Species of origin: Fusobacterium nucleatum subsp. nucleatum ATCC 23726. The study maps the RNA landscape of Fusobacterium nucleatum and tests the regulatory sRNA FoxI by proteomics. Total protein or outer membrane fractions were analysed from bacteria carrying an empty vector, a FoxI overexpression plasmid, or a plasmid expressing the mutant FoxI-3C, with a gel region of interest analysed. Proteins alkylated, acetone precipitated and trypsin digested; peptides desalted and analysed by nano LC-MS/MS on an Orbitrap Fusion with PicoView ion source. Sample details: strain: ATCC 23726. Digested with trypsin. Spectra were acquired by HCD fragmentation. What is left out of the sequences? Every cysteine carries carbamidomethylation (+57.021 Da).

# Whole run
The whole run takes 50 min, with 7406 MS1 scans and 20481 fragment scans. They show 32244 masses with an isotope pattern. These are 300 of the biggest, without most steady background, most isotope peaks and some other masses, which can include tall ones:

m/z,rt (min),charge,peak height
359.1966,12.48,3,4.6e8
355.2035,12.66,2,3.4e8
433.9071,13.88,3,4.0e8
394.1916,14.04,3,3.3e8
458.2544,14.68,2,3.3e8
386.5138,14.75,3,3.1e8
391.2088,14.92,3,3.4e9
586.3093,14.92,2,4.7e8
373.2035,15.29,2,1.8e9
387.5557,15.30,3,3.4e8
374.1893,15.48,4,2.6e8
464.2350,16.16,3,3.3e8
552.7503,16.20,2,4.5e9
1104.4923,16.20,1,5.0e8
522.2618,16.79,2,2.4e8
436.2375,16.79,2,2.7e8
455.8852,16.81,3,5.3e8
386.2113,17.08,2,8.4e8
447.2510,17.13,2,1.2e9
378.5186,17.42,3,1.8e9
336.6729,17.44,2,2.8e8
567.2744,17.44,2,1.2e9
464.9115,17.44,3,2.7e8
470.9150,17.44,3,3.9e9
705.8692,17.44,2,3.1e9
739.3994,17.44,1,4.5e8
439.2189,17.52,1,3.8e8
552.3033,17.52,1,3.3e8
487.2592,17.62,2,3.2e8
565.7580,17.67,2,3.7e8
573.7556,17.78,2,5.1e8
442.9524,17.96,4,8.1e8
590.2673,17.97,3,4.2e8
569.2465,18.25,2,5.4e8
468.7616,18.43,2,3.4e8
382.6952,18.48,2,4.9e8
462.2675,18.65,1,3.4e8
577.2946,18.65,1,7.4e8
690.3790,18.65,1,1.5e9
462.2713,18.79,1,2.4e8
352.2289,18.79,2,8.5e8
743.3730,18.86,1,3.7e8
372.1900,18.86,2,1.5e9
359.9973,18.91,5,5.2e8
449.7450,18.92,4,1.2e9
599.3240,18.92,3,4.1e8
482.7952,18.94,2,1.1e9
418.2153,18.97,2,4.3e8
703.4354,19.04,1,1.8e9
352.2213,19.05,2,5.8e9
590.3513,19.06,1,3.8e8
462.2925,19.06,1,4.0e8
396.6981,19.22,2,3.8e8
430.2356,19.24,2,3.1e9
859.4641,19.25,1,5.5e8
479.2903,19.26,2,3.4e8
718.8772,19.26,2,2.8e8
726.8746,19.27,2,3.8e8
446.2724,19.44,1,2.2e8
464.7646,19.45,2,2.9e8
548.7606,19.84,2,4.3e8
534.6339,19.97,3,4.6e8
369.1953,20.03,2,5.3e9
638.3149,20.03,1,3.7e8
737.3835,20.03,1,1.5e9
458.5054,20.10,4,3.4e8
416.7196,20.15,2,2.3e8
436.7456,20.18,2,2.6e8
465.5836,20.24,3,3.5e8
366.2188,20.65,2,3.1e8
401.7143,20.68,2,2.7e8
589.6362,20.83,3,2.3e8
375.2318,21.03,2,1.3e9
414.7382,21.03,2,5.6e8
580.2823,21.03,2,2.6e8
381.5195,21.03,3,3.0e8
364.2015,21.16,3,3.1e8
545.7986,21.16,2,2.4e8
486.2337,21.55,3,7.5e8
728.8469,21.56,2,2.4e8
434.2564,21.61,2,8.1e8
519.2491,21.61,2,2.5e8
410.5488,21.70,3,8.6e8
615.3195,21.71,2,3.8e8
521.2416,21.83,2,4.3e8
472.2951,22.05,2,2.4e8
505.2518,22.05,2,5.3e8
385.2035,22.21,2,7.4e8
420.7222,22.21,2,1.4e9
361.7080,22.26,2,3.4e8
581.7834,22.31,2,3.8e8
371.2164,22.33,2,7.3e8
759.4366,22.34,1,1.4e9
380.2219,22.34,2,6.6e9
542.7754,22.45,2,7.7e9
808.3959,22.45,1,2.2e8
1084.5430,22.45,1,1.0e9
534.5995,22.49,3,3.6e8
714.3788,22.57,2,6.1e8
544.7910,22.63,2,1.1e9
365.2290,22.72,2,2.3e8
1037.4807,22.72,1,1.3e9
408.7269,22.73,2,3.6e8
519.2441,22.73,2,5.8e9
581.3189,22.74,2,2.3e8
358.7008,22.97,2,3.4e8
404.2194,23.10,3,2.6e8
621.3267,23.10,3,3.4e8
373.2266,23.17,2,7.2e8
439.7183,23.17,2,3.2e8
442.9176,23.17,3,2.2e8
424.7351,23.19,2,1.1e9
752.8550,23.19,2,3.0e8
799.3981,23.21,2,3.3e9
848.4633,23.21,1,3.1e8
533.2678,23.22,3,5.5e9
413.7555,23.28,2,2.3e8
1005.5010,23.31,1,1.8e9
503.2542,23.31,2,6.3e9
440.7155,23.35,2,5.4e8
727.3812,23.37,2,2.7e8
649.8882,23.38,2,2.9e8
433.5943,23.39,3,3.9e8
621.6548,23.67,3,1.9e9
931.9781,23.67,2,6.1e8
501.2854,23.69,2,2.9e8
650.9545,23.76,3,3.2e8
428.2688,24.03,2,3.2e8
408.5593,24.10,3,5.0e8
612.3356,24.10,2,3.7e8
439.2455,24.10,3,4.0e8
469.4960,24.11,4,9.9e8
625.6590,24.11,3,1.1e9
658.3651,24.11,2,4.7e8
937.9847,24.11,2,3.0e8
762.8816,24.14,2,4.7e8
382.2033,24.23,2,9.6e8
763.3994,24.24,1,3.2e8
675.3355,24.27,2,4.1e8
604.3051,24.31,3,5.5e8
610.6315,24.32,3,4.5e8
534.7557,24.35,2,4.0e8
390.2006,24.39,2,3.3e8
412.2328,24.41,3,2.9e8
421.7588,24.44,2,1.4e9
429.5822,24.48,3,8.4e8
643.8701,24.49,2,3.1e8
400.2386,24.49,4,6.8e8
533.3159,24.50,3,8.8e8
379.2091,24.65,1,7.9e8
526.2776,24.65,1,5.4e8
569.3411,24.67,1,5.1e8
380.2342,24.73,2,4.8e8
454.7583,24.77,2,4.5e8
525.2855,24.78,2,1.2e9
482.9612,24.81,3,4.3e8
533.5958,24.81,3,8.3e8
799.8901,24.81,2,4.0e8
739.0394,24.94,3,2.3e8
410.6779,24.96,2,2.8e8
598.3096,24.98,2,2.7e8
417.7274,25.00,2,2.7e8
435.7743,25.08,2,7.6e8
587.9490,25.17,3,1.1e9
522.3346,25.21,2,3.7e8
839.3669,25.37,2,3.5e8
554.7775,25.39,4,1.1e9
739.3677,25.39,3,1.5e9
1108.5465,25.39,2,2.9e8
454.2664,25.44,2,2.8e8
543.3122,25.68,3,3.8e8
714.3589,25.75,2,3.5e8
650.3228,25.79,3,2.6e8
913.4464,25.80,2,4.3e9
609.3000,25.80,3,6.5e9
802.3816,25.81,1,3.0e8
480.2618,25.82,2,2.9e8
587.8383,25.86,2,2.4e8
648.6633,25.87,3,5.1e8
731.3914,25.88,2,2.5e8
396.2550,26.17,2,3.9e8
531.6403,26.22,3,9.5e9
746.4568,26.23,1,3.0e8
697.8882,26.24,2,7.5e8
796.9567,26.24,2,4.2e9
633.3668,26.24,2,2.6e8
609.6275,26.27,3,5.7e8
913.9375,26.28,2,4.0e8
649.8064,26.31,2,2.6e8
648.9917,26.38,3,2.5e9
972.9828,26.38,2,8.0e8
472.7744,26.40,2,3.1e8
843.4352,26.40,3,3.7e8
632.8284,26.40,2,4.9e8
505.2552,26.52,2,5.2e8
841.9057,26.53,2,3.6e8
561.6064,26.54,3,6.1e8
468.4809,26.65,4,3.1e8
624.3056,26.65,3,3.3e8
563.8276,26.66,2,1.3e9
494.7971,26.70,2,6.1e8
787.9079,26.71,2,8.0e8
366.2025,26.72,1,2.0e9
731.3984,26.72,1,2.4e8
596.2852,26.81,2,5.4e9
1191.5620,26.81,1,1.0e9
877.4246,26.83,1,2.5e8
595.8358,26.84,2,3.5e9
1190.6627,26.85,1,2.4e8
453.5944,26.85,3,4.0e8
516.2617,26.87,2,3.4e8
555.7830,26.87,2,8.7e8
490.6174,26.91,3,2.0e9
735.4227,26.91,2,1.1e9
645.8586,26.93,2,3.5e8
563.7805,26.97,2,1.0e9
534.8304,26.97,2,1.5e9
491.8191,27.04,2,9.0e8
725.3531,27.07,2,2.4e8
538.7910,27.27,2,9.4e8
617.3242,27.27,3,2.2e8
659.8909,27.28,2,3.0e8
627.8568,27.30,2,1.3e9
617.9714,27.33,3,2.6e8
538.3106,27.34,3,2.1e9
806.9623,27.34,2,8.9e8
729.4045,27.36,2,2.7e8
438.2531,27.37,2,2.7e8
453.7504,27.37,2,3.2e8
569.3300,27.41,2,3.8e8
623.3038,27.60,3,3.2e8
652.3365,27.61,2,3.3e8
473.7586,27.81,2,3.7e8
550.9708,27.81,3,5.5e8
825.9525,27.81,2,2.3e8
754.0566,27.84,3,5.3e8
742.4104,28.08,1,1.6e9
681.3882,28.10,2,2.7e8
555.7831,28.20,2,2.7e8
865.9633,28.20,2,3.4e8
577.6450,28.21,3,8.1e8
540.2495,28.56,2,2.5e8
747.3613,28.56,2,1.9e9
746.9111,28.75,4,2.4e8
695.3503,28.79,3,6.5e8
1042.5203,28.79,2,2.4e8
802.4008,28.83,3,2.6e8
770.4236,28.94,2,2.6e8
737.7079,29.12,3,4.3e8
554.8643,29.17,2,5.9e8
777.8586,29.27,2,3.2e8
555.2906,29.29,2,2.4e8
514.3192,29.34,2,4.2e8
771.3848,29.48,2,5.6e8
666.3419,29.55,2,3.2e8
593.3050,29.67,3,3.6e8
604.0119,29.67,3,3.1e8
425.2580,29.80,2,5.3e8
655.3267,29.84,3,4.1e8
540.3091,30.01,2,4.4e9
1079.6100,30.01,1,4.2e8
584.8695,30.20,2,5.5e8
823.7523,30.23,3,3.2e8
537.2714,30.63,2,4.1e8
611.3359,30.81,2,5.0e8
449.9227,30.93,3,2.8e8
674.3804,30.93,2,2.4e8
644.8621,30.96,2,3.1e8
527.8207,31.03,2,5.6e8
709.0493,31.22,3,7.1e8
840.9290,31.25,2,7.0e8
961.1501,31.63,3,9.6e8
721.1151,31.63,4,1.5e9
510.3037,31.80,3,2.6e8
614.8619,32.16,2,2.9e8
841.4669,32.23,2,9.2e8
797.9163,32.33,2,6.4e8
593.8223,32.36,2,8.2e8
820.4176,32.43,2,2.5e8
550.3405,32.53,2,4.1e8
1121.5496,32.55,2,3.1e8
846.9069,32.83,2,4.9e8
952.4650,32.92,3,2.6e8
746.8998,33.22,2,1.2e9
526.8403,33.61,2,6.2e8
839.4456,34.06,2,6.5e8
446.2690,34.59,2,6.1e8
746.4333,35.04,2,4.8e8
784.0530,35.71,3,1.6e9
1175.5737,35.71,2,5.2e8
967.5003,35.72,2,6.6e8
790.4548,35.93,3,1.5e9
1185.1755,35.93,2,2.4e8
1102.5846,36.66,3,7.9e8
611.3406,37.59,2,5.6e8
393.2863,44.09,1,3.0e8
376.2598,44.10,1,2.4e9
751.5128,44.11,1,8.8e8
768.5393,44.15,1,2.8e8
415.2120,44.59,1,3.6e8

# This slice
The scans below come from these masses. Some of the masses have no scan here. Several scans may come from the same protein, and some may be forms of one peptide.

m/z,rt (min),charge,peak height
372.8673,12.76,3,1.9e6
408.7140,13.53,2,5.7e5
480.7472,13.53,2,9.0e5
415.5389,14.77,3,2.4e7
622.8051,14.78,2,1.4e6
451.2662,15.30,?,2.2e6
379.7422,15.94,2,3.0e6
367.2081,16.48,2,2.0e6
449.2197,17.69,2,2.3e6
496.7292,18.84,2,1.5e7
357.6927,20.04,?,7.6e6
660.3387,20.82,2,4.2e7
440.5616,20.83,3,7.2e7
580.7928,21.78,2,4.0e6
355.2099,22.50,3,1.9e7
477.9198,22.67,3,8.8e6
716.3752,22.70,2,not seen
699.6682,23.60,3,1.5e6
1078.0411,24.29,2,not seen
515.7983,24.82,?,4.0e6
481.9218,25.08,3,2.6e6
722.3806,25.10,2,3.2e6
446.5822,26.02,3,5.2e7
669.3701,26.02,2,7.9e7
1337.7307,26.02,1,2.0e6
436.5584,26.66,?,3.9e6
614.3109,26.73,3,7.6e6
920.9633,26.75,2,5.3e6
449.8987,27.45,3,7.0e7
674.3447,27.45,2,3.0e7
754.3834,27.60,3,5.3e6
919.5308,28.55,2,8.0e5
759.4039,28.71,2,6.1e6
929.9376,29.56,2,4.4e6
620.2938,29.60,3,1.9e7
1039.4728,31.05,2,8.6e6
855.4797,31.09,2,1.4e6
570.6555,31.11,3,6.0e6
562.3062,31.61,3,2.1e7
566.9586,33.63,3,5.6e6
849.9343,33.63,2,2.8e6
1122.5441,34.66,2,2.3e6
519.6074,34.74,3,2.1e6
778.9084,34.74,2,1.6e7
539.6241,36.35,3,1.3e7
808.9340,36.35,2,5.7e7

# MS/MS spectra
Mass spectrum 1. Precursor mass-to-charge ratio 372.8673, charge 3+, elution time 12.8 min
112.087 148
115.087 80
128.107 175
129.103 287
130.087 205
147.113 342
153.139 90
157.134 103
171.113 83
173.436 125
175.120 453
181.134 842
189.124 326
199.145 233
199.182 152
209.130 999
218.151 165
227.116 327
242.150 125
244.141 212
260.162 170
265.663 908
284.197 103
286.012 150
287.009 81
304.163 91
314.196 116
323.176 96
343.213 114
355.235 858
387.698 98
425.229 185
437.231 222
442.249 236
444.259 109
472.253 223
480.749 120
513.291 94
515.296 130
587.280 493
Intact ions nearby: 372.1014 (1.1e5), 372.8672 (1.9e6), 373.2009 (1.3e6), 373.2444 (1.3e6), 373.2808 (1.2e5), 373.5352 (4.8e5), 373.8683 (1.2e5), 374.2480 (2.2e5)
Ions assigned: 112.09: immonium R-NH3, 175.12: y1, 227.12: b2-NH3, 244.14: b2, 265.66: y4^2, 314.20: y2-NH3, 323.18: y5^2, 343.21: b3, 387.70: y6^2, 437.23: y7^2, 442.25: y3-NH3, 444.26: a4, 472.25: b4, 513.29: y4-NH3, 587.28: b5
Sequence: SRVEDAQRR, 0.99

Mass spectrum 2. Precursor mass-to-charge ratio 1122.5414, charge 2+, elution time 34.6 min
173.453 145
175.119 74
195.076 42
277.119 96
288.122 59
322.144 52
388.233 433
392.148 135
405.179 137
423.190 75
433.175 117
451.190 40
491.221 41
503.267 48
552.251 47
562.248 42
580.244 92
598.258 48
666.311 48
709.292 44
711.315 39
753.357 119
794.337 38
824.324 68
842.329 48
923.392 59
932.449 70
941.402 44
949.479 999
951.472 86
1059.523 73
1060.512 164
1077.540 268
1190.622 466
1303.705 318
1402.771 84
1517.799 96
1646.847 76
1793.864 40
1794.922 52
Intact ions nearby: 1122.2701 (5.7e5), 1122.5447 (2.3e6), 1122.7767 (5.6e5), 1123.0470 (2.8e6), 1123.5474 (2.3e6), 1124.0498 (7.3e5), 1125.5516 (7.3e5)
Ions assigned: 175.12: y1, 277.12: int FE, 288.12: b3, 322.14: int TGY, 388.23: y4, 392.15: int FED, 423.19: a4, 433.18: b4-H2O, 451.19: b4, 503.27: y5, 580.24: b5-H2O, 598.26: b5, 666.31: y6, 709.29: b6-H2O, 753.36: y7, 824.32: b7-H2O, 842.33: b7, 923.39: b8-H2O, 932.45: y9-NH3, 941.40: b8, 949.48: y9, 1059.52: y10-H2O, 1060.51: y10-NH3, 1077.54: y10, 1190.62: y11, 1303.71: y12, 1402.77: y13, 1517.80: y14, 1646.85: y15
Sequence: ETGYFEDVILQPVSYDGGVR, 0.99

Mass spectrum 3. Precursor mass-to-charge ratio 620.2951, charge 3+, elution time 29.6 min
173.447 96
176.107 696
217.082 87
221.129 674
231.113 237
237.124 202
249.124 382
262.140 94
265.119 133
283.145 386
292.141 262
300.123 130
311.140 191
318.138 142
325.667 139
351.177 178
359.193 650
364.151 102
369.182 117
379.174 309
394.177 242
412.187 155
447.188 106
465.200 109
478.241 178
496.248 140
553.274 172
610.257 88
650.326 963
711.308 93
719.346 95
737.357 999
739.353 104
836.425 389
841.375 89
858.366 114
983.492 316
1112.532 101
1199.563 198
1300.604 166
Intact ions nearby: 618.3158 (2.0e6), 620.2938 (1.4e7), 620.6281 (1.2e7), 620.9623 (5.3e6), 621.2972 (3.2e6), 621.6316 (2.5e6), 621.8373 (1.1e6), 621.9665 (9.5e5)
Ions assigned: 217.08: int SE, 221.13: a2, 231.11: b2-H2O, 237.12: int TY-CO, 249.12: b2, 262.14: y2, 265.12: int TY, 283.15: int YF-CO, 292.14: int PGH, 311.14: int YF, 325.67: y6^2, 359.19: y3, 364.15: int SEF, 369.18: y7^2, 379.17: int SPGH, 394.18: b3-H2O, 412.19: b3, 465.20: int FTSE, 478.24: y4-H2O, 496.25: y4, 553.27: y5, 650.33: y6, 719.35: y7-H2O, 737.36: y7, 836.43: y8, 858.37: b7-H2O, 983.49: y9, 1112.53: y10, 1199.56: y11, 1300.60: y12
Sequence: FTYFTSEFVSPGHPDK, 0.99

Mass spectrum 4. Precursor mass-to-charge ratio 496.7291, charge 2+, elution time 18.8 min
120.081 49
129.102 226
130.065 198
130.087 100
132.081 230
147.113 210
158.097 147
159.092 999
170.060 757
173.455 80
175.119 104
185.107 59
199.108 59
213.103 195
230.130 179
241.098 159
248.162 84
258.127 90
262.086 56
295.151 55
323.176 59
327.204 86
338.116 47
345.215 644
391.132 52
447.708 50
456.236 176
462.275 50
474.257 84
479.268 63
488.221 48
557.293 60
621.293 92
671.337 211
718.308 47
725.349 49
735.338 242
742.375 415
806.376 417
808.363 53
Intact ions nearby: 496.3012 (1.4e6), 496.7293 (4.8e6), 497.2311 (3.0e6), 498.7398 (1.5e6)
Ions assigned: 129.10: y1-H2O, 130.09: y1-NH3, 147.11: y1, 159.09: immonium W, 199.11: int PT, 230.13: a2, 248.16: y2, 258.13: b2, 262.09: int NM[+15.9949], 327.20: y3-H2O, 345.22: y3, 391.13: int NM[+15.9949]E, 474.26: y4, 488.22: prec-NH3^2, 557.29: y5-CH4SO, 621.29: y5, 671.34: y6-CH4SO, 718.31: y6-NH3, 735.34: y6, 742.38: y7-CH4SO, 806.38: y7
Sequence: WANM[+15.9949]EPTK, 0.99

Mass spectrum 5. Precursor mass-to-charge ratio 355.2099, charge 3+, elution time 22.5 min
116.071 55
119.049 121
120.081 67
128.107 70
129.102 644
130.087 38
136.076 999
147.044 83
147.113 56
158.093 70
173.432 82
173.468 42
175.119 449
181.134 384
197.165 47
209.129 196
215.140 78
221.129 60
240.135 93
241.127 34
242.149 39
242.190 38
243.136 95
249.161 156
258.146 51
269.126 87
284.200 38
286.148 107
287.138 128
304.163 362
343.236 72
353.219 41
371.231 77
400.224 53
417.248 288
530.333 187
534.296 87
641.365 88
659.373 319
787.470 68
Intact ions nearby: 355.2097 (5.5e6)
Ions assigned: 136.08: immonium Y, 158.09: y1-NH3, 175.12: y1, 209.13: y3^2, 215.14: int EI-CO, 240.14: int KE-H2O, 242.19: int IK, 243.14: int EI, 249.16: a2, 258.15: int KE, 286.15: y2-H2O, 287.14: y2-NH3, 304.16: y2, 353.22: int IKE-H2O, 371.23: int IKE, 400.22: y3-NH3, 417.25: y3, 530.33: y4, 534.30: b4, 641.37: y5-H2O, 659.37: y5, 787.47: y6
Sequence: YIKEIIER, 0.99

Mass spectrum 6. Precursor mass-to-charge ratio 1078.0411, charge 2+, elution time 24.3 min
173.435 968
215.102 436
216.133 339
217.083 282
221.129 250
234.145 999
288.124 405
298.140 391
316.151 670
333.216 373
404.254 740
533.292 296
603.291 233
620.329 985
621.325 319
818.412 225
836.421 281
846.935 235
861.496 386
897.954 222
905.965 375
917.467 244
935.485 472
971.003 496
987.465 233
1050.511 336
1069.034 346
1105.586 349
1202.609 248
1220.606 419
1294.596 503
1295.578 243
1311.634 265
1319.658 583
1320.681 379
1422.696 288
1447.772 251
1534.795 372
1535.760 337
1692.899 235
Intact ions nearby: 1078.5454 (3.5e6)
Ions assigned: 215.10: b2, 216.13: y2-H2O, 217.08: int DT, 234.15: y2, 298.14: b3-H2O, 316.15: b3, 333.22: y3, 404.25: y4, 533.29: y5, 603.29: y6-NH3, 620.33: y6, 818.41: y15^2, 836.42: b8, 846.94: y16^2, 861.50: y8, 917.47: b9-H2O, 935.49: b9, 971.00: y18^2, 1050.51: b10, 1069.03: prec-H2O^2, 1105.59: y10, 1202.61: y11-H2O, 1220.61: y11, 1294.60: b12, 1319.66: y12, 1422.70: b13, 1447.77: y13, 1534.80: y14, 1535.76: b14, 1692.90: y16
Sequence: VDTFGTSKVDEDKISEAVSK, 0.99

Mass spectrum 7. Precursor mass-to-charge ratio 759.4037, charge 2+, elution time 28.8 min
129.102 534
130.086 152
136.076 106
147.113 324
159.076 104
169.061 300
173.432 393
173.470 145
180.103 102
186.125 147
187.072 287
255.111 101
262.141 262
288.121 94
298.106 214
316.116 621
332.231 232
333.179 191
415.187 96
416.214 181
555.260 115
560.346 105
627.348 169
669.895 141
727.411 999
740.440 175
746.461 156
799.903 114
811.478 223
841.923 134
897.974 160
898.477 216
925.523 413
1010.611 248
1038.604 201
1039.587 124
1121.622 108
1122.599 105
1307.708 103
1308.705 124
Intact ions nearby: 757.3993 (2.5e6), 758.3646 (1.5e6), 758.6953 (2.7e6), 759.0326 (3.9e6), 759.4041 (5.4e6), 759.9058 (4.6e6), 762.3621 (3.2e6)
Ions assigned: 129.10: y1-H2O, 130.09: y1-NH3, 147.11: y1, 255.11: b2-NH3, 262.14: y2, 333.18: y3, 416.21: y4-CH4SO, 627.35: b5, 727.41: prec-CH4SO^2, 740.44: b6, 811.48: b7, 925.52: b8, 1010.61: a9, 1038.60: b9, 1307.71: b12-CH4SO, 1308.71: b12-CH4SO isotope
Sequence: DRLIELANLM[+15.9949]ADK, 0.99

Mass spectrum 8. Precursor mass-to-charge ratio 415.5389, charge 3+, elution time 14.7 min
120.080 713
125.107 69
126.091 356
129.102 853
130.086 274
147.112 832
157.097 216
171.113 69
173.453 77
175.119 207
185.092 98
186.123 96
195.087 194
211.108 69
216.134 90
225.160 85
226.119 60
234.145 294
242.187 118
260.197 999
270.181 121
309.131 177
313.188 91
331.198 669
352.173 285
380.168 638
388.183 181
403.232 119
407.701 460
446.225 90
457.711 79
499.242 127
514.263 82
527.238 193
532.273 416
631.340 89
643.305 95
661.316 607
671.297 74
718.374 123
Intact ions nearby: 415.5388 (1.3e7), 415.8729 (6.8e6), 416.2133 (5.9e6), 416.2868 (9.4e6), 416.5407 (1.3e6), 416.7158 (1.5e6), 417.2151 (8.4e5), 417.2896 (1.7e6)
Ions assigned: 120.08: immonium F, 129.10: y1-H2O, 130.09: y1-NH3, 147.11: y1, 157.10: y3-H2O^2, 185.09: int PS, 186.12: int GK, 195.09: b2, 216.13: y2-H2O, 234.15: y2, 309.13: b4, 313.19: y3-H2O, 331.20: y3, 352.17: a5, 380.17: b5, 388.18: int SGKD, 446.23: y4, 457.71: b10^2, 499.24: a6, 527.24: b6, 631.34: y6, 671.30: b8, 718.37: y7
Sequence: HGGGAFSGKDPSK, 0.99

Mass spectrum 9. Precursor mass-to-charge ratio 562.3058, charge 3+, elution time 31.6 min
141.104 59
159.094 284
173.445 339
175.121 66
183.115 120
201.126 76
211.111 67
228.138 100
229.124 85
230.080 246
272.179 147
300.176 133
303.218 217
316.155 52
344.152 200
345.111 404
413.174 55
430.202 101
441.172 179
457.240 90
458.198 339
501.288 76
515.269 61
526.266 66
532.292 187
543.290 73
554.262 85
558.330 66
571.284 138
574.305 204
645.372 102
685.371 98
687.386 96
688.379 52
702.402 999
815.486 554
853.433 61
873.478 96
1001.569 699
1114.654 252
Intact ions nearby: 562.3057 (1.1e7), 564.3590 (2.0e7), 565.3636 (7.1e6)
Ions assigned: 159.09: immonium W, 201.13: int DI-CO, 211.11: b2-NH3, 228.14: b2, 229.12: int DI, 230.08: int ND, 272.18: int IW-CO, 300.18: int IW, 303.22: y2, 344.15: int DDI, 345.11: int NDD, 430.20: a4, 441.17: b4-NH3, 457.24: int DDII, 458.20: b4, 501.29: y8^2, 515.27: y4-NH3, 532.29: y4, 571.28: b5, 645.37: y5, 685.37: y6-NH3, 702.40: y6, 815.49: y7, 1001.57: y8, 1114.65: y9
Sequence: INDDIIWIGINDRK, 0.99

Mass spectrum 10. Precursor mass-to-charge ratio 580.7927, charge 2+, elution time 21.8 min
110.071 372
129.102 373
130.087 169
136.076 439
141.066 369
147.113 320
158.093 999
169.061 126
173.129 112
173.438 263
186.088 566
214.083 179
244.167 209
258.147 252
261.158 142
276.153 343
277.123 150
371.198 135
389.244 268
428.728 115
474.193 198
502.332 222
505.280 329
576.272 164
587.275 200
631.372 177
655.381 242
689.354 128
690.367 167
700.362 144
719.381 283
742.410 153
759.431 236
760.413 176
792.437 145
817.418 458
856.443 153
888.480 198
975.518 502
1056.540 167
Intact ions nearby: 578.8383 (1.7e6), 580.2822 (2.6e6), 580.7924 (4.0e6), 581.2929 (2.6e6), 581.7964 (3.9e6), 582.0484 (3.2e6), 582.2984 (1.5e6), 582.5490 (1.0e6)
Ions assigned: 129.10: y1-H2O, 130.09: y1-NH3, 147.11: y1, 158.09: a2, 169.06: b2-NH3, 186.09: b2, 258.15: y2-H2O, 276.15: y2, 371.20: int QEL, 389.24: y3, 502.33: y4, 631.37: y5, 742.41: y6-NH3, 759.43: y6, 888.48: y7, 975.52: y8
Sequence: NASEQELIEK, 0.99

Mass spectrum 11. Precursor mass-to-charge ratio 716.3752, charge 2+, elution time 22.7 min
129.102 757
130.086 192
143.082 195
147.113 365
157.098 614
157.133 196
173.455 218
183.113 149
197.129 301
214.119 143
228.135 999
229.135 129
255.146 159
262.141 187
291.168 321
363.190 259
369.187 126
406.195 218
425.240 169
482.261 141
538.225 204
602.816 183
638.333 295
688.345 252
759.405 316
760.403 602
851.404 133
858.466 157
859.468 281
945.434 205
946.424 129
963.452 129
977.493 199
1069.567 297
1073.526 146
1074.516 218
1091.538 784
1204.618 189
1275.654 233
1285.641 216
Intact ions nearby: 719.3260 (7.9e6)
Ions assigned: 129.10: a2, 130.09: y1-NH3, 147.11: y1, 157.10: b2, 228.14: b3, 262.14: y2, 363.19: y3, 602.82: y10^2, 638.33: y11^2, 977.49: y8, 1069.57: b10, 1073.53: y9-H2O, 1074.52: y9-NH3, 1091.54: y9, 1204.62: y10, 1275.65: y11, 1285.64: b12
Sequence: GVAINTLREDTDK, 0.99

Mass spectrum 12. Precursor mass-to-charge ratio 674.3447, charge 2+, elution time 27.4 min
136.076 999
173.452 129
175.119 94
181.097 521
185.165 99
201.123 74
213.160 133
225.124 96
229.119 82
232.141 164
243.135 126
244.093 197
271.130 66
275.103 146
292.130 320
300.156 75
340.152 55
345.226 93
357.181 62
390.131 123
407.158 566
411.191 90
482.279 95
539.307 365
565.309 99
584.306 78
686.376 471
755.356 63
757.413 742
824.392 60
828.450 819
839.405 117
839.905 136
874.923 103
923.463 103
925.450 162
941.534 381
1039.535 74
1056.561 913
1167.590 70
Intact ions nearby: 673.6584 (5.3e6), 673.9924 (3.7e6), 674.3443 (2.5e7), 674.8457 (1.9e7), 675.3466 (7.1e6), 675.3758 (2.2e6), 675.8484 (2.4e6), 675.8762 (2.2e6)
Ions assigned: 136.08: immonium Y, 175.12: y1, 201.12: int DL-CO, 229.12: int DL, 232.14: y2, 244.09: int QD, 275.10: b2-NH3, 292.13: b2, 300.16: int DLA, 345.23: y3, 357.18: int QDL, 390.13: b3-NH3, 407.16: b3, 539.31: y5, 584.31: y11-NH3^2, 686.38: y6, 757.41: y7, 828.45: y8, 941.53: y9, 1039.54: y10-NH3, 1056.56: y10, 1167.59: y11-NH3
Sequence: YQDLAAFGHIGR, 0.99

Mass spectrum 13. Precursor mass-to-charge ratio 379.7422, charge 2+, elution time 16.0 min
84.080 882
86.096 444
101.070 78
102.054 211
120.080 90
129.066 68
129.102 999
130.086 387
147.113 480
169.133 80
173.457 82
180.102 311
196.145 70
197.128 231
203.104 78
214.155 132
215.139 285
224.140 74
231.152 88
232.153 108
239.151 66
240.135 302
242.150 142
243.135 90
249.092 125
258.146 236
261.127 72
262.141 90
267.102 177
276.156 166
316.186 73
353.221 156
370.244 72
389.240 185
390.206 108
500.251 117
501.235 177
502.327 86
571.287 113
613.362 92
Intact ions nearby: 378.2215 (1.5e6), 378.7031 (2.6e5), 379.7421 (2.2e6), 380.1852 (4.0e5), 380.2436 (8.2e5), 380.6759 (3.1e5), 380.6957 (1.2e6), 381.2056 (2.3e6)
Ions assigned: 84.08: immonium K-NH3, 86.10: immonium L/I, 102.05: immonium E, 129.10: y1-H2O, 130.09: y1-NH3, 147.11: y1, 214.16: a3, 224.14: b3-H2O, 242.15: b3, 258.15: y2-H2O, 276.16: y2, 353.22: b4-NH3, 370.24: b4, 389.24: y3
Sequence: LGAKIEK, 0.25; or something else, 0.75

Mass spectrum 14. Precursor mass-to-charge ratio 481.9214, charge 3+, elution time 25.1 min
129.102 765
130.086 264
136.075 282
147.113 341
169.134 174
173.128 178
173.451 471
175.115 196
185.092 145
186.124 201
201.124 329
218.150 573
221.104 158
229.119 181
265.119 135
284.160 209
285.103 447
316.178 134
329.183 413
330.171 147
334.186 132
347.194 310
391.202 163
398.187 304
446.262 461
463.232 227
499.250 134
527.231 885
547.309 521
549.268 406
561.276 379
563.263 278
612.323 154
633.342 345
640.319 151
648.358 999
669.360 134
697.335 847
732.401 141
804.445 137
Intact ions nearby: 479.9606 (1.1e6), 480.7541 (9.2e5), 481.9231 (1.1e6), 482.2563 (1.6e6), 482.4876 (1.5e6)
Ions assigned: 129.10: y1-H2O, 130.09: y1-NH3, 147.11: y1, 201.12: y2-NH3, 218.15: y2, 221.10: b2-CH4SO, 229.12: int VE, 285.10: b2, 329.18: y3-H2O, 330.17: y3-NH3, 334.19: b3-CH4SO, 347.19: y3, 398.19: b3, 446.26: y4, 463.23: b4-CH4SO, 527.23: b4, 547.31: y5, 633.34: b6-CH4SO, 640.32: b5, 648.36: y6, 697.34: b6, 732.40: b7-CH4SO, 804.45: y8
Sequence: HM[+15.9949]LELGVTTVEAK, 0.99

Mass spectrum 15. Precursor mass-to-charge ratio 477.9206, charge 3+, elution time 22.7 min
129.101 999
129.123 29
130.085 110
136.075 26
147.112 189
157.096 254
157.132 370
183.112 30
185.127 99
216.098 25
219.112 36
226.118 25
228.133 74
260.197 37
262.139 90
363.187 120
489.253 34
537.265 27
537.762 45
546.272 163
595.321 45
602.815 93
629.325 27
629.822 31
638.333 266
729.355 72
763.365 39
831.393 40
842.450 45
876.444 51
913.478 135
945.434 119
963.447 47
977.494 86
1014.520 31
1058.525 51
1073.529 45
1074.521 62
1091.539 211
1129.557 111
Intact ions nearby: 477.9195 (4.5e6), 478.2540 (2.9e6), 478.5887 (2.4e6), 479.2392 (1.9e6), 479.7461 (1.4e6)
The same neutral mass as scan 11, at another charge and at about the same time. Recurring here: that scan's b3, y1, y2, y3, y8, y9, y10^2 and y11^2.
Ions assigned: 129.10: a2, 130.09: y1-NH3, 147.11: y1, 157.10: b2, 157.13: int AI-CO, 185.13: int AI, 216.10: int NT, 228.13: b3, 262.14: y2, 363.19: y3, 489.25: y8^2, 537.27: y9-H2O^2, 537.76: y9-NH3^2, 546.27: y9^2, 602.82: y10^2, 629.33: y11-H2O^2, 629.82: y11-NH3^2, 638.33: y11^2, 763.37: y6, 876.44: y7, 977.49: y8, 1073.53: y9-H2O, 1074.52: y9-NH3, 1091.54: y9
Sequence: GVAINTLREDTDK, 0.99

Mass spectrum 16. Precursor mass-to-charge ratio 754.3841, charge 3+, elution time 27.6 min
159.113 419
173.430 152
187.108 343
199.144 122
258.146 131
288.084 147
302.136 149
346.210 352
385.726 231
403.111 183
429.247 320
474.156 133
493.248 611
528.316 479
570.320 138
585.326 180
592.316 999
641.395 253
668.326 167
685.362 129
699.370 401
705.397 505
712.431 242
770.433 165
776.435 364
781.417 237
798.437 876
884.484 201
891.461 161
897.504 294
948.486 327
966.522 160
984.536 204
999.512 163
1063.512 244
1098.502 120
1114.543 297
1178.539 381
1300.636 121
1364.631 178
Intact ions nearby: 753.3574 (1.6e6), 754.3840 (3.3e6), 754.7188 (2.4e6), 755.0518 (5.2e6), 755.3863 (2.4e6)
Ions assigned: 159.11: int VS-CO, 187.11: int VS, 199.14: int VV, 258.15: y2-NH3, 288.08: int DDG, 302.14: int SVD, 346.21: y3, 403.11: int DDGD, 429.25: y4-CH4SO, 493.25: y4, 528.32: y5-CH4SO, 585.33: b5, 592.32: y5, 699.37: b6, 705.40: y6, 776.44: y7, 781.42: b7-NH3, 798.44: b7, 884.48: y9-CH4SO, 891.46: y8, 897.50: b8, 948.49: y9, 966.52: b9-H2O, 984.54: b9, 999.51: y10-CH4SO, 1063.51: y10, 1114.54: y11-CH4SO, 1178.54: y11, 1300.64: y13-CH4SO, 1364.63: y13
Sequence: LDKLDNVVSVDDGDAIVM[+15.9949]AQK, 0.99

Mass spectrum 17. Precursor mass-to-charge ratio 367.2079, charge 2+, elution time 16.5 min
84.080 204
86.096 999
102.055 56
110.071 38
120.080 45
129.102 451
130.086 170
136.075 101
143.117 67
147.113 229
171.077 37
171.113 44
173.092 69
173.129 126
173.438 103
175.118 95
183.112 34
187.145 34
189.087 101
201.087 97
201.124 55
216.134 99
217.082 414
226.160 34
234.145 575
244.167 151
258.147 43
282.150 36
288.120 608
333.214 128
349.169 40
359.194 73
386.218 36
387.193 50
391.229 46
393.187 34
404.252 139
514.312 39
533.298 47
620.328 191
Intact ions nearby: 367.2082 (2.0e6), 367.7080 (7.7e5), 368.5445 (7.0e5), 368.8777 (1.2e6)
Relative to scan 6, the neutral mass is about 1421.67 Da lighter. Recurring here: that scan's y2, y3, y4, y5 and y6.
Ions assigned: 84.08: immonium K-NH3, 86.10: immonium L/I, 102.06: immonium E, 129.10: y1-H2O, 130.09: y1-NH3, 143.12: int AV-CO, 147.11: y1, 171.11: int AV, 173.09: int EA-CO, 173.13: a2, 183.11: b2-H2O, 189.09: int SE-CO, 201.09: int EA, 201.12: b2, 216.13: y2-H2O, 217.08: int SE, 234.15: y2, 258.15: y5-H2O^2, 288.12: int SEA, 333.21: y3, 404.25: y4, 533.30: y5, 620.33: y6
Sequence: ISEAVSK, 0.98

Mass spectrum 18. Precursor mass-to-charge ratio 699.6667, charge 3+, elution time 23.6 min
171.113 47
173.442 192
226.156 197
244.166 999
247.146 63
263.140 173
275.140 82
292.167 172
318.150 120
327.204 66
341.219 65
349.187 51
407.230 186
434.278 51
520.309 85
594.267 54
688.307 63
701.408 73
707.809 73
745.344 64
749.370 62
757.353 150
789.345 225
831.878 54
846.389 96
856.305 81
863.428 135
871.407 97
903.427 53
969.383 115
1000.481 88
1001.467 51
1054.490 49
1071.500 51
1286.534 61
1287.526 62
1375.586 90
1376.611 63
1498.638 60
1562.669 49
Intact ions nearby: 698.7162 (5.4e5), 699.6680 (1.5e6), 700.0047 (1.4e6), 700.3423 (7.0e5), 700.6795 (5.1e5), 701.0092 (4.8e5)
Ions assigned: 171.11: int GL, 226.16: y2-H2O, 244.17: y2, 275.14: b2-NH3, 292.17: b2, 318.15: int GLM[+15.9949], 349.19: b3, 407.23: y3, 520.31: y4, 688.31: y12^2, 749.37: y6, 789.35: b14^2, 846.39: y7-NH3, 863.43: y7, 903.43: y16^2, 1000.48: y8, 1054.49: y9-NH3, 1071.50: y9, 1375.59: y12
Sequence: YKGLM[+15.9949]LGSCAHNNDIYPK, 0.99

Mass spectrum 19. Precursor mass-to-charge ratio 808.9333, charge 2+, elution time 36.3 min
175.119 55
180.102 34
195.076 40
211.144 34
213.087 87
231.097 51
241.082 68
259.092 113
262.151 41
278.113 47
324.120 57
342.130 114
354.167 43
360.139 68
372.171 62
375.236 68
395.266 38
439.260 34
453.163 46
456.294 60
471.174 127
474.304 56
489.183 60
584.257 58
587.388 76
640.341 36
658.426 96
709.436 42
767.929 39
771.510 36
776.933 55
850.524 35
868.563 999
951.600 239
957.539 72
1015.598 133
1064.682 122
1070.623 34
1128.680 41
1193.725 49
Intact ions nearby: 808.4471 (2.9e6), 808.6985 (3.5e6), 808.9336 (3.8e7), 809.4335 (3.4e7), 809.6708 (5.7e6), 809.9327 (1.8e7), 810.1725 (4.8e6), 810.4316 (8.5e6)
Ions assigned: 175.12: y1, 211.14: int PL, 213.09: b2-H2O, 231.10: b2, 241.08: int EE-H2O, 259.09: int EE, 262.15: y2, 342.13: b3-H2O, 360.14: b3, 375.24: y3, 395.27: int PLAL, 456.29: y4-H2O, 471.17: b4-H2O, 474.30: y4, 489.18: b4, 584.26: b5-H2O, 587.39: y5, 658.43: y6, 771.51: y7, 776.93: prec-CH4SO^2, 868.56: y8, 951.60: y9-CH4SO, 1015.60: y9, 1064.68: y10-CH4SO, 1128.68: y10, 1193.73: y11-CH4SO
Sequence: ETEELM[+15.9949]PLALVLSR, 0.99

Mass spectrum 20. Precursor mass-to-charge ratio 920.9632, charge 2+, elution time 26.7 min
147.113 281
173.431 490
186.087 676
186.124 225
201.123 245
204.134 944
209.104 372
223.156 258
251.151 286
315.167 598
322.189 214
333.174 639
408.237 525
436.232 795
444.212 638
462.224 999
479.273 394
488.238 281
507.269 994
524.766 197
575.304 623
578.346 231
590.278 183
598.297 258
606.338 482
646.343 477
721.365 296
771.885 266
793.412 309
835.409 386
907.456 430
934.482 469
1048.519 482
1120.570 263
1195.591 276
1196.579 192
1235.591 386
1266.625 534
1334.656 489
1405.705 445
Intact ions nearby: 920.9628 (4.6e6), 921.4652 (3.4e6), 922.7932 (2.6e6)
Ions assigned: 147.11: y1, 186.09: b2, 186.12: y2-H2O, 204.13: y2, 209.10: int HA, 223.16: int LH-CO, 251.15: int LH, 315.17: y3-H2O, 322.19: int LHA, 333.17: y3, 408.24: a4, 436.23: b4, 444.21: y4-H2O, 462.22: y4, 479.27: a5, 507.27: b5, 524.77: b10^2, 575.30: y5, 578.35: a6, 598.30: b11^2, 606.34: b6, 646.34: y6, 721.37: b7, 771.89: y14^2, 793.41: y7, 835.41: b8, 907.46: y8, 934.48: b9, 1048.52: b10, 1120.57: y10, 1195.59: b11, 1235.59: y11, 1266.63: b12, 1334.66: y12, 1405.71: y13
Sequence: GQLHAVDNVNFAIEEGK, 0.99

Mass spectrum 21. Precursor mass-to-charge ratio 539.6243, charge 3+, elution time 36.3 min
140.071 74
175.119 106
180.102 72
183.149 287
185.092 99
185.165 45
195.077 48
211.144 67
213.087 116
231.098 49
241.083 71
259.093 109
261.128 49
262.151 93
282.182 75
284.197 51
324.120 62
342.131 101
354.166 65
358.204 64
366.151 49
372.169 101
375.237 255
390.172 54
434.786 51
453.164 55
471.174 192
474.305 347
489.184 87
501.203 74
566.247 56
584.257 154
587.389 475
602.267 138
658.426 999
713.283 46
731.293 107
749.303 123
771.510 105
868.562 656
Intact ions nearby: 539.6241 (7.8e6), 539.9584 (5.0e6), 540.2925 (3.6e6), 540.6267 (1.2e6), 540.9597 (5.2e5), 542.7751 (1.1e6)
The same neutral mass as scan 19, at another charge and at about the same time. The peaks in common include that scan's y1, y2, y3, y4, y5, y6, y7 and y8.
Ions assigned: 175.12: y1, 183.15: int PL-CO, 211.14: int PL, 213.09: b2-H2O, 231.10: b2, 241.08: int EE-H2O, 259.09: int EE, 261.13: int LM[+15.9949], 262.15: y2, 282.18: int PLA, 284.20: int ALV, 342.13: b3-H2O, 375.24: y3, 390.17: int ELM[+15.9949], 434.79: y8^2, 471.17: b4-H2O, 474.31: y4, 489.18: b4, 584.26: b5-H2O, 587.39: y5, 602.27: b5, 658.43: y6, 731.29: b6-H2O, 749.30: b6, 771.51: y7, 868.56: y8
Sequence: ETEELM[+15.9949]PLALVLSR, 0.99

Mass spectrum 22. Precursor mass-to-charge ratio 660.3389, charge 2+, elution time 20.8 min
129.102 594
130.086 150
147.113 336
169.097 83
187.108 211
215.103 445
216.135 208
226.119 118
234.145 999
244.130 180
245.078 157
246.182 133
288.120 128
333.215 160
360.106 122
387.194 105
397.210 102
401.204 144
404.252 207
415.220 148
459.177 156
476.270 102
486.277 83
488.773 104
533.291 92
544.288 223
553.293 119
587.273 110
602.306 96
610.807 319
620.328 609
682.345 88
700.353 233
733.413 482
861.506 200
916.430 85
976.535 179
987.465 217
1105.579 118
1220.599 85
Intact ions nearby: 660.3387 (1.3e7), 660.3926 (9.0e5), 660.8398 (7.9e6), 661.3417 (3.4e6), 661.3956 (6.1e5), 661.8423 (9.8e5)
Relative to scan 17, the neutral mass is about 586.26 Da heavier. Recurring here: scan 17's y1, y2, y3, y4, y5 and y6.
Ions assigned: 129.10: y1-H2O, 130.09: y1-NH3, 147.11: y1, 187.11: a2, 215.10: b2, 216.14: y2-H2O, 234.15: y2, 244.13: int DK, 245.08: int DE, 288.12: int SEA, 333.22: y3, 360.11: int DED, 401.20: int ISEA, 404.25: y4, 459.18: b4, 488.77: y9^2, 533.29: y5, 544.29: y10-H2O^2, 553.29: y10^2, 587.27: b5, 610.81: y11^2, 620.33: y6, 682.35: b6-H2O, 700.35: b6, 733.41: y7, 861.51: y8, 916.43: b8, 976.54: y9, 987.47: b9, 1105.58: y10, 1220.60: y11
Sequence: VDEDKISEAVSK, 0.99

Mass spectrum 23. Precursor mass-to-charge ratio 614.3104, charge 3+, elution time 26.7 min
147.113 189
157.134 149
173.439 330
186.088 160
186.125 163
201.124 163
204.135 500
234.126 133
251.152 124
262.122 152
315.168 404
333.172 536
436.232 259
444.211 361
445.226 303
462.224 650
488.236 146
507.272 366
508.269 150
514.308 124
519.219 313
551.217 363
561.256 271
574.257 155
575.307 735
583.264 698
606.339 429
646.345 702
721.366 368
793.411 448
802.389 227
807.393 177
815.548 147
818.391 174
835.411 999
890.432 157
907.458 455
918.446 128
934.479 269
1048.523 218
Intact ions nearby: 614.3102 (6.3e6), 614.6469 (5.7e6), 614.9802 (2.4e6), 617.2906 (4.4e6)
Same neutral mass as scan 20, in a different charge state and at about the same time. Recurring here: that scan's b10, y1, y2, y4, y5, y6, y7 and y8.
Ions assigned: 147.11: y1, 186.09: b2, 186.13: y2-H2O, 204.14: y2, 234.13: int NF-CO, 251.15: int LH, 262.12: int NF, 315.17: y3-H2O, 436.23: b4, 444.21: y4-H2O, 445.23: y8-H2O^2, 462.22: y4, 507.27: b5, 575.31: y5, 606.34: b6, 646.35: y6, 721.37: b7, 793.41: y7, 818.39: b8-NH3, 835.41: b8, 890.43: y8-NH3, 907.46: y8, 934.48: b9, 1048.52: b10
Sequence: GQLHAVDNVNFAIEEGK, 0.99

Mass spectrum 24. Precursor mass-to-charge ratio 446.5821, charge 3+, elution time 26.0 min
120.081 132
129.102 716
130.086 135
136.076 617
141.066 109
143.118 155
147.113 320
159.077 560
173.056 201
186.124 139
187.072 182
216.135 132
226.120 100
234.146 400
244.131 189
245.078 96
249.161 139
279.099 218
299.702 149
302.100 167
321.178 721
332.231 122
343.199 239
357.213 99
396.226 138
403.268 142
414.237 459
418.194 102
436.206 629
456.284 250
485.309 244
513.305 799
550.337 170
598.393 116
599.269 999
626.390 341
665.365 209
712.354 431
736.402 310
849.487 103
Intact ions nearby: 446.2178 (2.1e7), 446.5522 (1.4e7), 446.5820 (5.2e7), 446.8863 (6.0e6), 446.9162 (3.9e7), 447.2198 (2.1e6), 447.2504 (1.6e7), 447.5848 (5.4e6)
Ions assigned: 129.10: y1-H2O, 130.09: y1-NH3, 136.08: immonium Y, 143.12: a2, 147.11: y1, 216.14: y2-H2O, 234.15: y2, 244.13: int KD, 279.10: int YD, 321.18: y3, 343.20: int KDV, 357.21: int IKD, 396.23: b4-H2O, 414.24: b4, 418.19: y4-H2O, 436.21: y4, 456.28: int IKDV, 485.31: a5, 513.31: b5, 598.39: a6, 599.27: y5, 626.39: b6, 712.35: y6
Sequence: GIKDVIIYDSSK, 0.99
Probably co-isolated: DAGDELADFAGKK (3+), giving 187.07: b2, 332.23: y3, 403.27: y4, 550.34: y5, 665.37: y6, 736.40: y7, 849.49: y8

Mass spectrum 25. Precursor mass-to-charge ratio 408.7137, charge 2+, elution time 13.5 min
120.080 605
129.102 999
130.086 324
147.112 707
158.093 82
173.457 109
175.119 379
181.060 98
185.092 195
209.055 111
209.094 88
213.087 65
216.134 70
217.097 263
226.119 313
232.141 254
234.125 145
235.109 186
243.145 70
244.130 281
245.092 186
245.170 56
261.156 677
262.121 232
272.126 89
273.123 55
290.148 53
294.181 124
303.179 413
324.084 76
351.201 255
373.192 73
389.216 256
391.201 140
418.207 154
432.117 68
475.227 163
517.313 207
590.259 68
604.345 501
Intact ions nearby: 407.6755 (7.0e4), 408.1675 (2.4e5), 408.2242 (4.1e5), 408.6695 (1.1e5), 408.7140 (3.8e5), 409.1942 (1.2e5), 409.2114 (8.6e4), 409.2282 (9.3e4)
Ions assigned: 158.09: y1-NH3, 175.12: y1, 185.09: a2, 213.09: b2, 272.13: a3, 273.12: y2-NH3, 290.15: y2, 351.20: y6^2, 389.22: y3, 517.31: y4, 604.35: y5
Sequence: DPSKVDR, 0.99

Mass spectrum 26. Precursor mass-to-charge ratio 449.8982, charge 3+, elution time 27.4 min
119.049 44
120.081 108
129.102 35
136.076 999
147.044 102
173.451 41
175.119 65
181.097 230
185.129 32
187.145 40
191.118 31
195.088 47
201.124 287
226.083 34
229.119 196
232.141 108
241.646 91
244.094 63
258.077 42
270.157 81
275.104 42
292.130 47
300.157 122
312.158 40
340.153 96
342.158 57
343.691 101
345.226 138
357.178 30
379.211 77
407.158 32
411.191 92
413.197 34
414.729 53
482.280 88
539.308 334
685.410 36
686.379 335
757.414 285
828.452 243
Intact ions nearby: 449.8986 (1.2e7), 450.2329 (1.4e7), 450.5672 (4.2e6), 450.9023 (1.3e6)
Same neutral mass as scan 12, in a different charge state and at about the same time. The peaks in common include scan 12's b3, y1, y2, y3, y5, y6, y7 and y8.
Ions assigned: 120.08: immonium F, 136.08: immonium Y, 175.12: y1, 185.13: int LA, 195.09: int GH, 201.12: int DL-CO, 229.12: int DL, 232.14: y2, 241.65: y4^2, 244.09: int QD, 270.16: y5^2, 275.10: b2-NH3, 292.13: b2, 300.16: int DLA, 342.16: int FGH, 343.69: y6^2, 345.23: y3, 357.18: int QDL, 379.21: y7^2, 407.16: b3, 413.20: int AFGH, 414.73: y8^2, 539.31: y5, 686.38: y6, 757.41: y7, 828.45: y8
Sequence: YQDLAAFGHIGR, 0.99

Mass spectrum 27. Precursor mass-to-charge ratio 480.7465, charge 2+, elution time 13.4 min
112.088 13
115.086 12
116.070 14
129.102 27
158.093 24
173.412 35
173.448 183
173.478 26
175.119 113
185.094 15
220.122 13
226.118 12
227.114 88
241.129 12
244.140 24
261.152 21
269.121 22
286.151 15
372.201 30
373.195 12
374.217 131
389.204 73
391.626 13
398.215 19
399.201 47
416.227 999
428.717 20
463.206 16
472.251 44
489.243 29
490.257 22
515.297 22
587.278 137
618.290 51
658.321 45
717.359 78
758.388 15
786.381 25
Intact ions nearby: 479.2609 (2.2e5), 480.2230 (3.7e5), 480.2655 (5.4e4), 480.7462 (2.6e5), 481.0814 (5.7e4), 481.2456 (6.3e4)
Against scan 1, the neutral mass is about 156.10 Da lighter. Recurring here: that scan's b2, b4, b5 and y1.
Ions assigned: 112.09: immonium R-NH3, 158.09: y1-NH3, 175.12: y1, 227.11: b2-NH3, 244.14: b2, 286.15: y2-NH3, 374.22: y3, 428.72: y7-NH3^2, 472.25: b4, 489.24: y4, 587.28: b5, 618.29: y5, 658.32: b6, 717.36: y6, 786.38: b7
Sequence: SRVEDAQR, 0.99

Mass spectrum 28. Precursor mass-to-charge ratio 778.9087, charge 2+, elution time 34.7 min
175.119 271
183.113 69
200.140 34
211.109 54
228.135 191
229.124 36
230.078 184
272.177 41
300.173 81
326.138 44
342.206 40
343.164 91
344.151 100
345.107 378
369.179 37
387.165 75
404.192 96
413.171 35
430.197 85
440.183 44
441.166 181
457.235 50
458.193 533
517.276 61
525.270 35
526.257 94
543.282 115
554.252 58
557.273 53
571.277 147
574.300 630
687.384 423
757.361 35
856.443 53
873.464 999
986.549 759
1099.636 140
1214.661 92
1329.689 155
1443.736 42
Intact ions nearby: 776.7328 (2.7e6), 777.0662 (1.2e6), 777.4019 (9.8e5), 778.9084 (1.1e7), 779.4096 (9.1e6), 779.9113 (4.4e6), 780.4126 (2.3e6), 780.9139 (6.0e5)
Compared with scan 9, the neutral mass is about 128.09 Da lighter. The peaks in common include scan 9's b2, b4 and b5. Shifted by that mass: scan 9's y2 to 175.12 (y1 here), y4 to 404.19 (y3 here), y5 to 517.28 (y4 here), y6 to 574.30 (y5 here), y7 to 687.38 (y6 here).
Ions assigned: 175.12: y1, 200.14: a2, 211.11: b2-NH3, 228.14: b2, 230.08: int ND, 272.18: int IW-CO, 300.17: int IW, 326.14: b3-NH3, 342.21: int DII, 343.16: b3, 344.15: int DDI, 345.11: int NDD, 387.17: y3-NH3, 404.19: y3, 430.20: a4, 440.18: b4-H2O, 441.17: b4-NH3, 457.24: int DDII, 458.19: b4, 517.28: y4, 543.28: a5, 554.25: b5-NH3, 557.27: y5-NH3, 571.28: b5, 574.30: y5, 687.38: y6, 856.44: y7-NH3, 873.46: y7, 986.55: y8, 1099.64: y9, 1214.66: y10, 1329.69: y11, 1443.74: y12
Sequence: INDDIIWIGINDR, 0.99

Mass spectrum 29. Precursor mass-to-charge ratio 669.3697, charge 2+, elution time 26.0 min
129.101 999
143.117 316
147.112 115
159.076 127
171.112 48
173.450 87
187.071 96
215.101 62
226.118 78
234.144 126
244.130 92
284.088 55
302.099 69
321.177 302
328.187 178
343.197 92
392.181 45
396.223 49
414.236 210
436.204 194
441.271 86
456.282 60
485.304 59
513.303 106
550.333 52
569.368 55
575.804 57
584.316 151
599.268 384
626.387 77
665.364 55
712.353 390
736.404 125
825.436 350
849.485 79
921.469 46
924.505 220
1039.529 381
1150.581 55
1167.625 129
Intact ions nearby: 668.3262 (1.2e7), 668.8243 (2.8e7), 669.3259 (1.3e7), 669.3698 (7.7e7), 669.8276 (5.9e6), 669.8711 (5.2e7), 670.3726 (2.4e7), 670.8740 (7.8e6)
Same neutral mass as scan 24, in a different charge state and at about the same time. Recurring here: scan 24's b5, b6, y1, y2, y3, y4, y5 and y6.
Ions assigned: 129.10: y1-H2O, 143.12: a2, 147.11: y1, 171.11: b2, 215.10: int DV, 234.14: y2, 244.13: int KD, 321.18: y3, 328.19: int DVI, 343.20: int KDV, 392.18: int IYD, 396.22: b4-H2O, 414.24: b4, 436.20: y4, 441.27: int DVII, 456.28: int IKDV, 485.30: a5, 513.30: b5, 575.80: y10-NH3^2, 584.32: y10^2, 599.27: y5, 626.39: b6, 712.35: y6, 825.44: y7, 924.51: y8, 1039.53: y9, 1167.63: y10
Sequence: GIKDVIIYDSSK, 0.99

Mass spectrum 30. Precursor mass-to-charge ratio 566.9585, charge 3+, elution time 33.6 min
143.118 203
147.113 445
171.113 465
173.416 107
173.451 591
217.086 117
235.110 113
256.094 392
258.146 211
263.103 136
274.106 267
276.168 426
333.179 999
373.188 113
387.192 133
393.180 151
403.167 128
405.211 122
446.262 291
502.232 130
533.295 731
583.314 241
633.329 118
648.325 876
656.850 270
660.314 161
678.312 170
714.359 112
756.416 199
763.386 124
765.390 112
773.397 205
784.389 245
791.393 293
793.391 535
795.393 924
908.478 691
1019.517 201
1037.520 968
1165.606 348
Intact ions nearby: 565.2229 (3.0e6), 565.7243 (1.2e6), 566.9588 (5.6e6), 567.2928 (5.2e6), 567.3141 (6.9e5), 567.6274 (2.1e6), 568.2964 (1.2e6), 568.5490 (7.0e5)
Ions assigned: 143.12: a2, 147.11: y1, 171.11: b2, 235.11: int DF-CO, 256.09: int GTD-H2O, 258.15: y2-H2O, 263.10: int DF, 274.11: int GTD, 333.18: y3, 387.19: b4, 446.26: y4, 533.30: y5, 583.31: y10^2, 648.33: y6, 656.85: y11^2, 714.36: y12^2, 773.40: b7-H2O, 784.39: y14-H2O^2, 791.39: b7, 793.39: y14^2, 795.39: y7, 908.48: y8, 1019.52: y9-H2O, 1037.52: y9, 1165.61: y10
Sequence: LGTDFKELFDSIGEK, 0.99

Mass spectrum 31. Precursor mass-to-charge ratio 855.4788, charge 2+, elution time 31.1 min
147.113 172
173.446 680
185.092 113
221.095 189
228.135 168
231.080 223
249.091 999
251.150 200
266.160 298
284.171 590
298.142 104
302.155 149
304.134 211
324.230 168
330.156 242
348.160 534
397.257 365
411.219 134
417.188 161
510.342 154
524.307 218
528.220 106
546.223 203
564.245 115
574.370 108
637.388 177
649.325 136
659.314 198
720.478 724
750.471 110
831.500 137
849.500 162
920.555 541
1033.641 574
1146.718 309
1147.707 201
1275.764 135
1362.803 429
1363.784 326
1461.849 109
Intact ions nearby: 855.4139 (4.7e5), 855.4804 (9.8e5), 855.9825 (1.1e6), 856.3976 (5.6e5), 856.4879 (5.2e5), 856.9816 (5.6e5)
Ions assigned: 147.11: y1, 185.09: b2-CH4SO, 221.10: a2, 231.08: b2-H2O, 249.09: b2, 251.15: int IH, 266.16: y2-H2O, 284.17: y2, 298.14: int AEP, 324.23: int PLI, 348.16: b3, 397.26: y3, 417.19: b4-H2O, 510.34: y4, 546.22: b5-H2O, 574.37: int PLIIH, 659.31: b6-H2O, 720.48: y6, 831.50: y7-H2O, 920.56: y8, 1033.64: y9, 1146.72: y10, 1275.76: y11, 1362.80: y12, 1461.85: y13
Sequence: M[+15.9949]TVSEIIAEPLIIHK, 0.99

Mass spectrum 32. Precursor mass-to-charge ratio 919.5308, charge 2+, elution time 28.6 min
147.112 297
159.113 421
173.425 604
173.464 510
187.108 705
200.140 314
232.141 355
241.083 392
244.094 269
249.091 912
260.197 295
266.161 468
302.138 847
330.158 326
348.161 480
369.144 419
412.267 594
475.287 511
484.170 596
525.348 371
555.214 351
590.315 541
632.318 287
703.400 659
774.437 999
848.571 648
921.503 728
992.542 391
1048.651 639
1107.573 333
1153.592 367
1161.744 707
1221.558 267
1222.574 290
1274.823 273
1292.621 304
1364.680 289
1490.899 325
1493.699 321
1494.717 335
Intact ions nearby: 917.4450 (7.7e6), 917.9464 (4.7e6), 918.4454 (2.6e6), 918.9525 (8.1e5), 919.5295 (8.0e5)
Compared with scan 31, this peptide measures about 128.10 Da heavier. The peaks in common include that scan's b2, b3 and y1. Moved by the same mass: that scan's y2 to 412.27 (y3 here), y3 to 525.35 (y4 here), y6 to 848.57 (y7 here), y8 to 1048.65 (y9 here), y9 to 1161.74 (y10 here).
Ions assigned: 147.11: y1, 249.09: b2, 348.16: b3, 412.27: y3, 525.35: y4, 848.57: y7, 1048.65: y9, 1161.74: y10, 1274.82: y11, 1490.90: y13
Sequence: M[+15.9949]TVSEIIAEPLIIHKK, 0.99

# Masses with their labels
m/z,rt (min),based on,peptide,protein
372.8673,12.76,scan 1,SRVEDAQRR,"Outer membrane protein, OMP85 family (D5REY3)"
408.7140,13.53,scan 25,DPSKVDR,metK
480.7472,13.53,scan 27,SRVEDAQR,"Outer membrane protein, OMP85 family (D5REY3)"
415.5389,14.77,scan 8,HGGGAFSGKDPSK,metK
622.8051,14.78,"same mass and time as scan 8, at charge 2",HGGGAFSGKDPSK,metK
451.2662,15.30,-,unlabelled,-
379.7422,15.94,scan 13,LGAKIEK (only a guess),-
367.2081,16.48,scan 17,ISEAVSK,metK
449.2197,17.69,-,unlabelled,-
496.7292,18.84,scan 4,WANM[+15.9949]EPTK,fprA
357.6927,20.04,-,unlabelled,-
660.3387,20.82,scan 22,VDEDKISEAVSK,metK
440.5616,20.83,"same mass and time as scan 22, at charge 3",VDEDKISEAVSK,metK
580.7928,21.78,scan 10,NASEQELIEK,hutI
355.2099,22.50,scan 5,YIKEIIER,fprA
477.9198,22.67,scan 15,GVAINTLREDTDK,"Outer membrane protein, OMP85 family (D5REY3)"
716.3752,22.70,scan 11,GVAINTLREDTDK,"Outer membrane protein, OMP85 family (D5REY3)"
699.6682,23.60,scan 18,YKGLM[+15.9949]LGSCAHNNDIYPK,fprA
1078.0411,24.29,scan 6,VDTFGTSKVDEDKISEAVSK,metK
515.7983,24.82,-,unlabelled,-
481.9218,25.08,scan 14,HM[+15.9949]LELGVTTVEAK,hutI
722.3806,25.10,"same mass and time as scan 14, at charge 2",HM[+15.9949]LELGVTTVEAK,hutI
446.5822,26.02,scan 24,GIKDVIIYDSSK,fprA
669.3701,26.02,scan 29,GIKDVIIYDSSK,fprA
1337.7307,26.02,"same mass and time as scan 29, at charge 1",GIKDVIIYDSSK,fprA
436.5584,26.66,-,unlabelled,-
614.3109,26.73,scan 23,GQLHAVDNVNFAIEEGK,oppF4
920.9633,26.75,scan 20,GQLHAVDNVNFAIEEGK,oppF4
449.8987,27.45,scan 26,YQDLAAFGHIGR,metK
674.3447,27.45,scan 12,YQDLAAFGHIGR,metK
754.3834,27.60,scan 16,LDKLDNVVSVDDGDAIVM[+15.9949]AQK,srpG2
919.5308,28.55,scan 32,M[+15.9949]TVSEIIAEPLIIHKK,oppF4
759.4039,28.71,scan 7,DRLIELANLM[+15.9949]ADK,fprA
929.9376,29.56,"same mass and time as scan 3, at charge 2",FTYFTSEFVSPGHPDK,metK
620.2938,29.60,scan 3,FTYFTSEFVSPGHPDK,metK
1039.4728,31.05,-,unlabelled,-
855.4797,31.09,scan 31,M[+15.9949]TVSEIIAEPLIIHK,oppF4
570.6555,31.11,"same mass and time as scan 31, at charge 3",M[+15.9949]TVSEIIAEPLIIHK,oppF4
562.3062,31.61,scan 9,INDDIIWIGINDRK,fprA
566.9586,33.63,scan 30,LGTDFKELFDSIGEK,rfbD
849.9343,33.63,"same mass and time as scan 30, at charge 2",LGTDFKELFDSIGEK,rfbD
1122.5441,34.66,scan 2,ETGYFEDVILQPVSYDGGVR,"Outer membrane protein, OMP85 family (D5REY3)"
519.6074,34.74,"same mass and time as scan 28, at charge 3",INDDIIWIGINDR,fprA
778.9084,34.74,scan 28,INDDIIWIGINDR,fprA
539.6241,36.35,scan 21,ETEELM[+15.9949]PLALVLSR,metK
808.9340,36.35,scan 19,ETEELM[+15.9949]PLALVLSR,metK

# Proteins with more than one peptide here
- Scans 1, 2, 11, 15 and 27: 4 peptides of Outer membrane protein, OMP85 family (HMPREF0397_1768, D5REY3). These scans cover residues 72-91, 110-122 and 157-165 of its 702 residues.
- Scans 3, 6, 8, 12, 17, 19, 21, 22, 25 and 26: 8 peptides of S-adenosylmethionine synthase (metK, Q8RGE5). These scans cover residues 4-19, 124-137, 254-269, 309-328 and 350-361 of its 383 residues.
- Scans 4, 5, 7, 9, 18, 24, 28 and 29: 7 peptides of Metallo-beta-lactamase domain protein (fprA, D5RFV7). These scans cover residues 7-20, 234-241, 245-252, 281-292, 305-322 and 385-397 of its 403 residues.
- Scans 10 and 14: 2 peptides of Imidazolonepropionase (hutI, Q8RFG1). These scans cover residues 120-129 and 136-148 of its 413 residues.
- Scans 20, 23, 31 and 32: 3 peptides of ABC transporter, ATP-binding protein (oppF4, D5RBU9). These scans cover residues 20-36 and 103-118 of its 324 residues.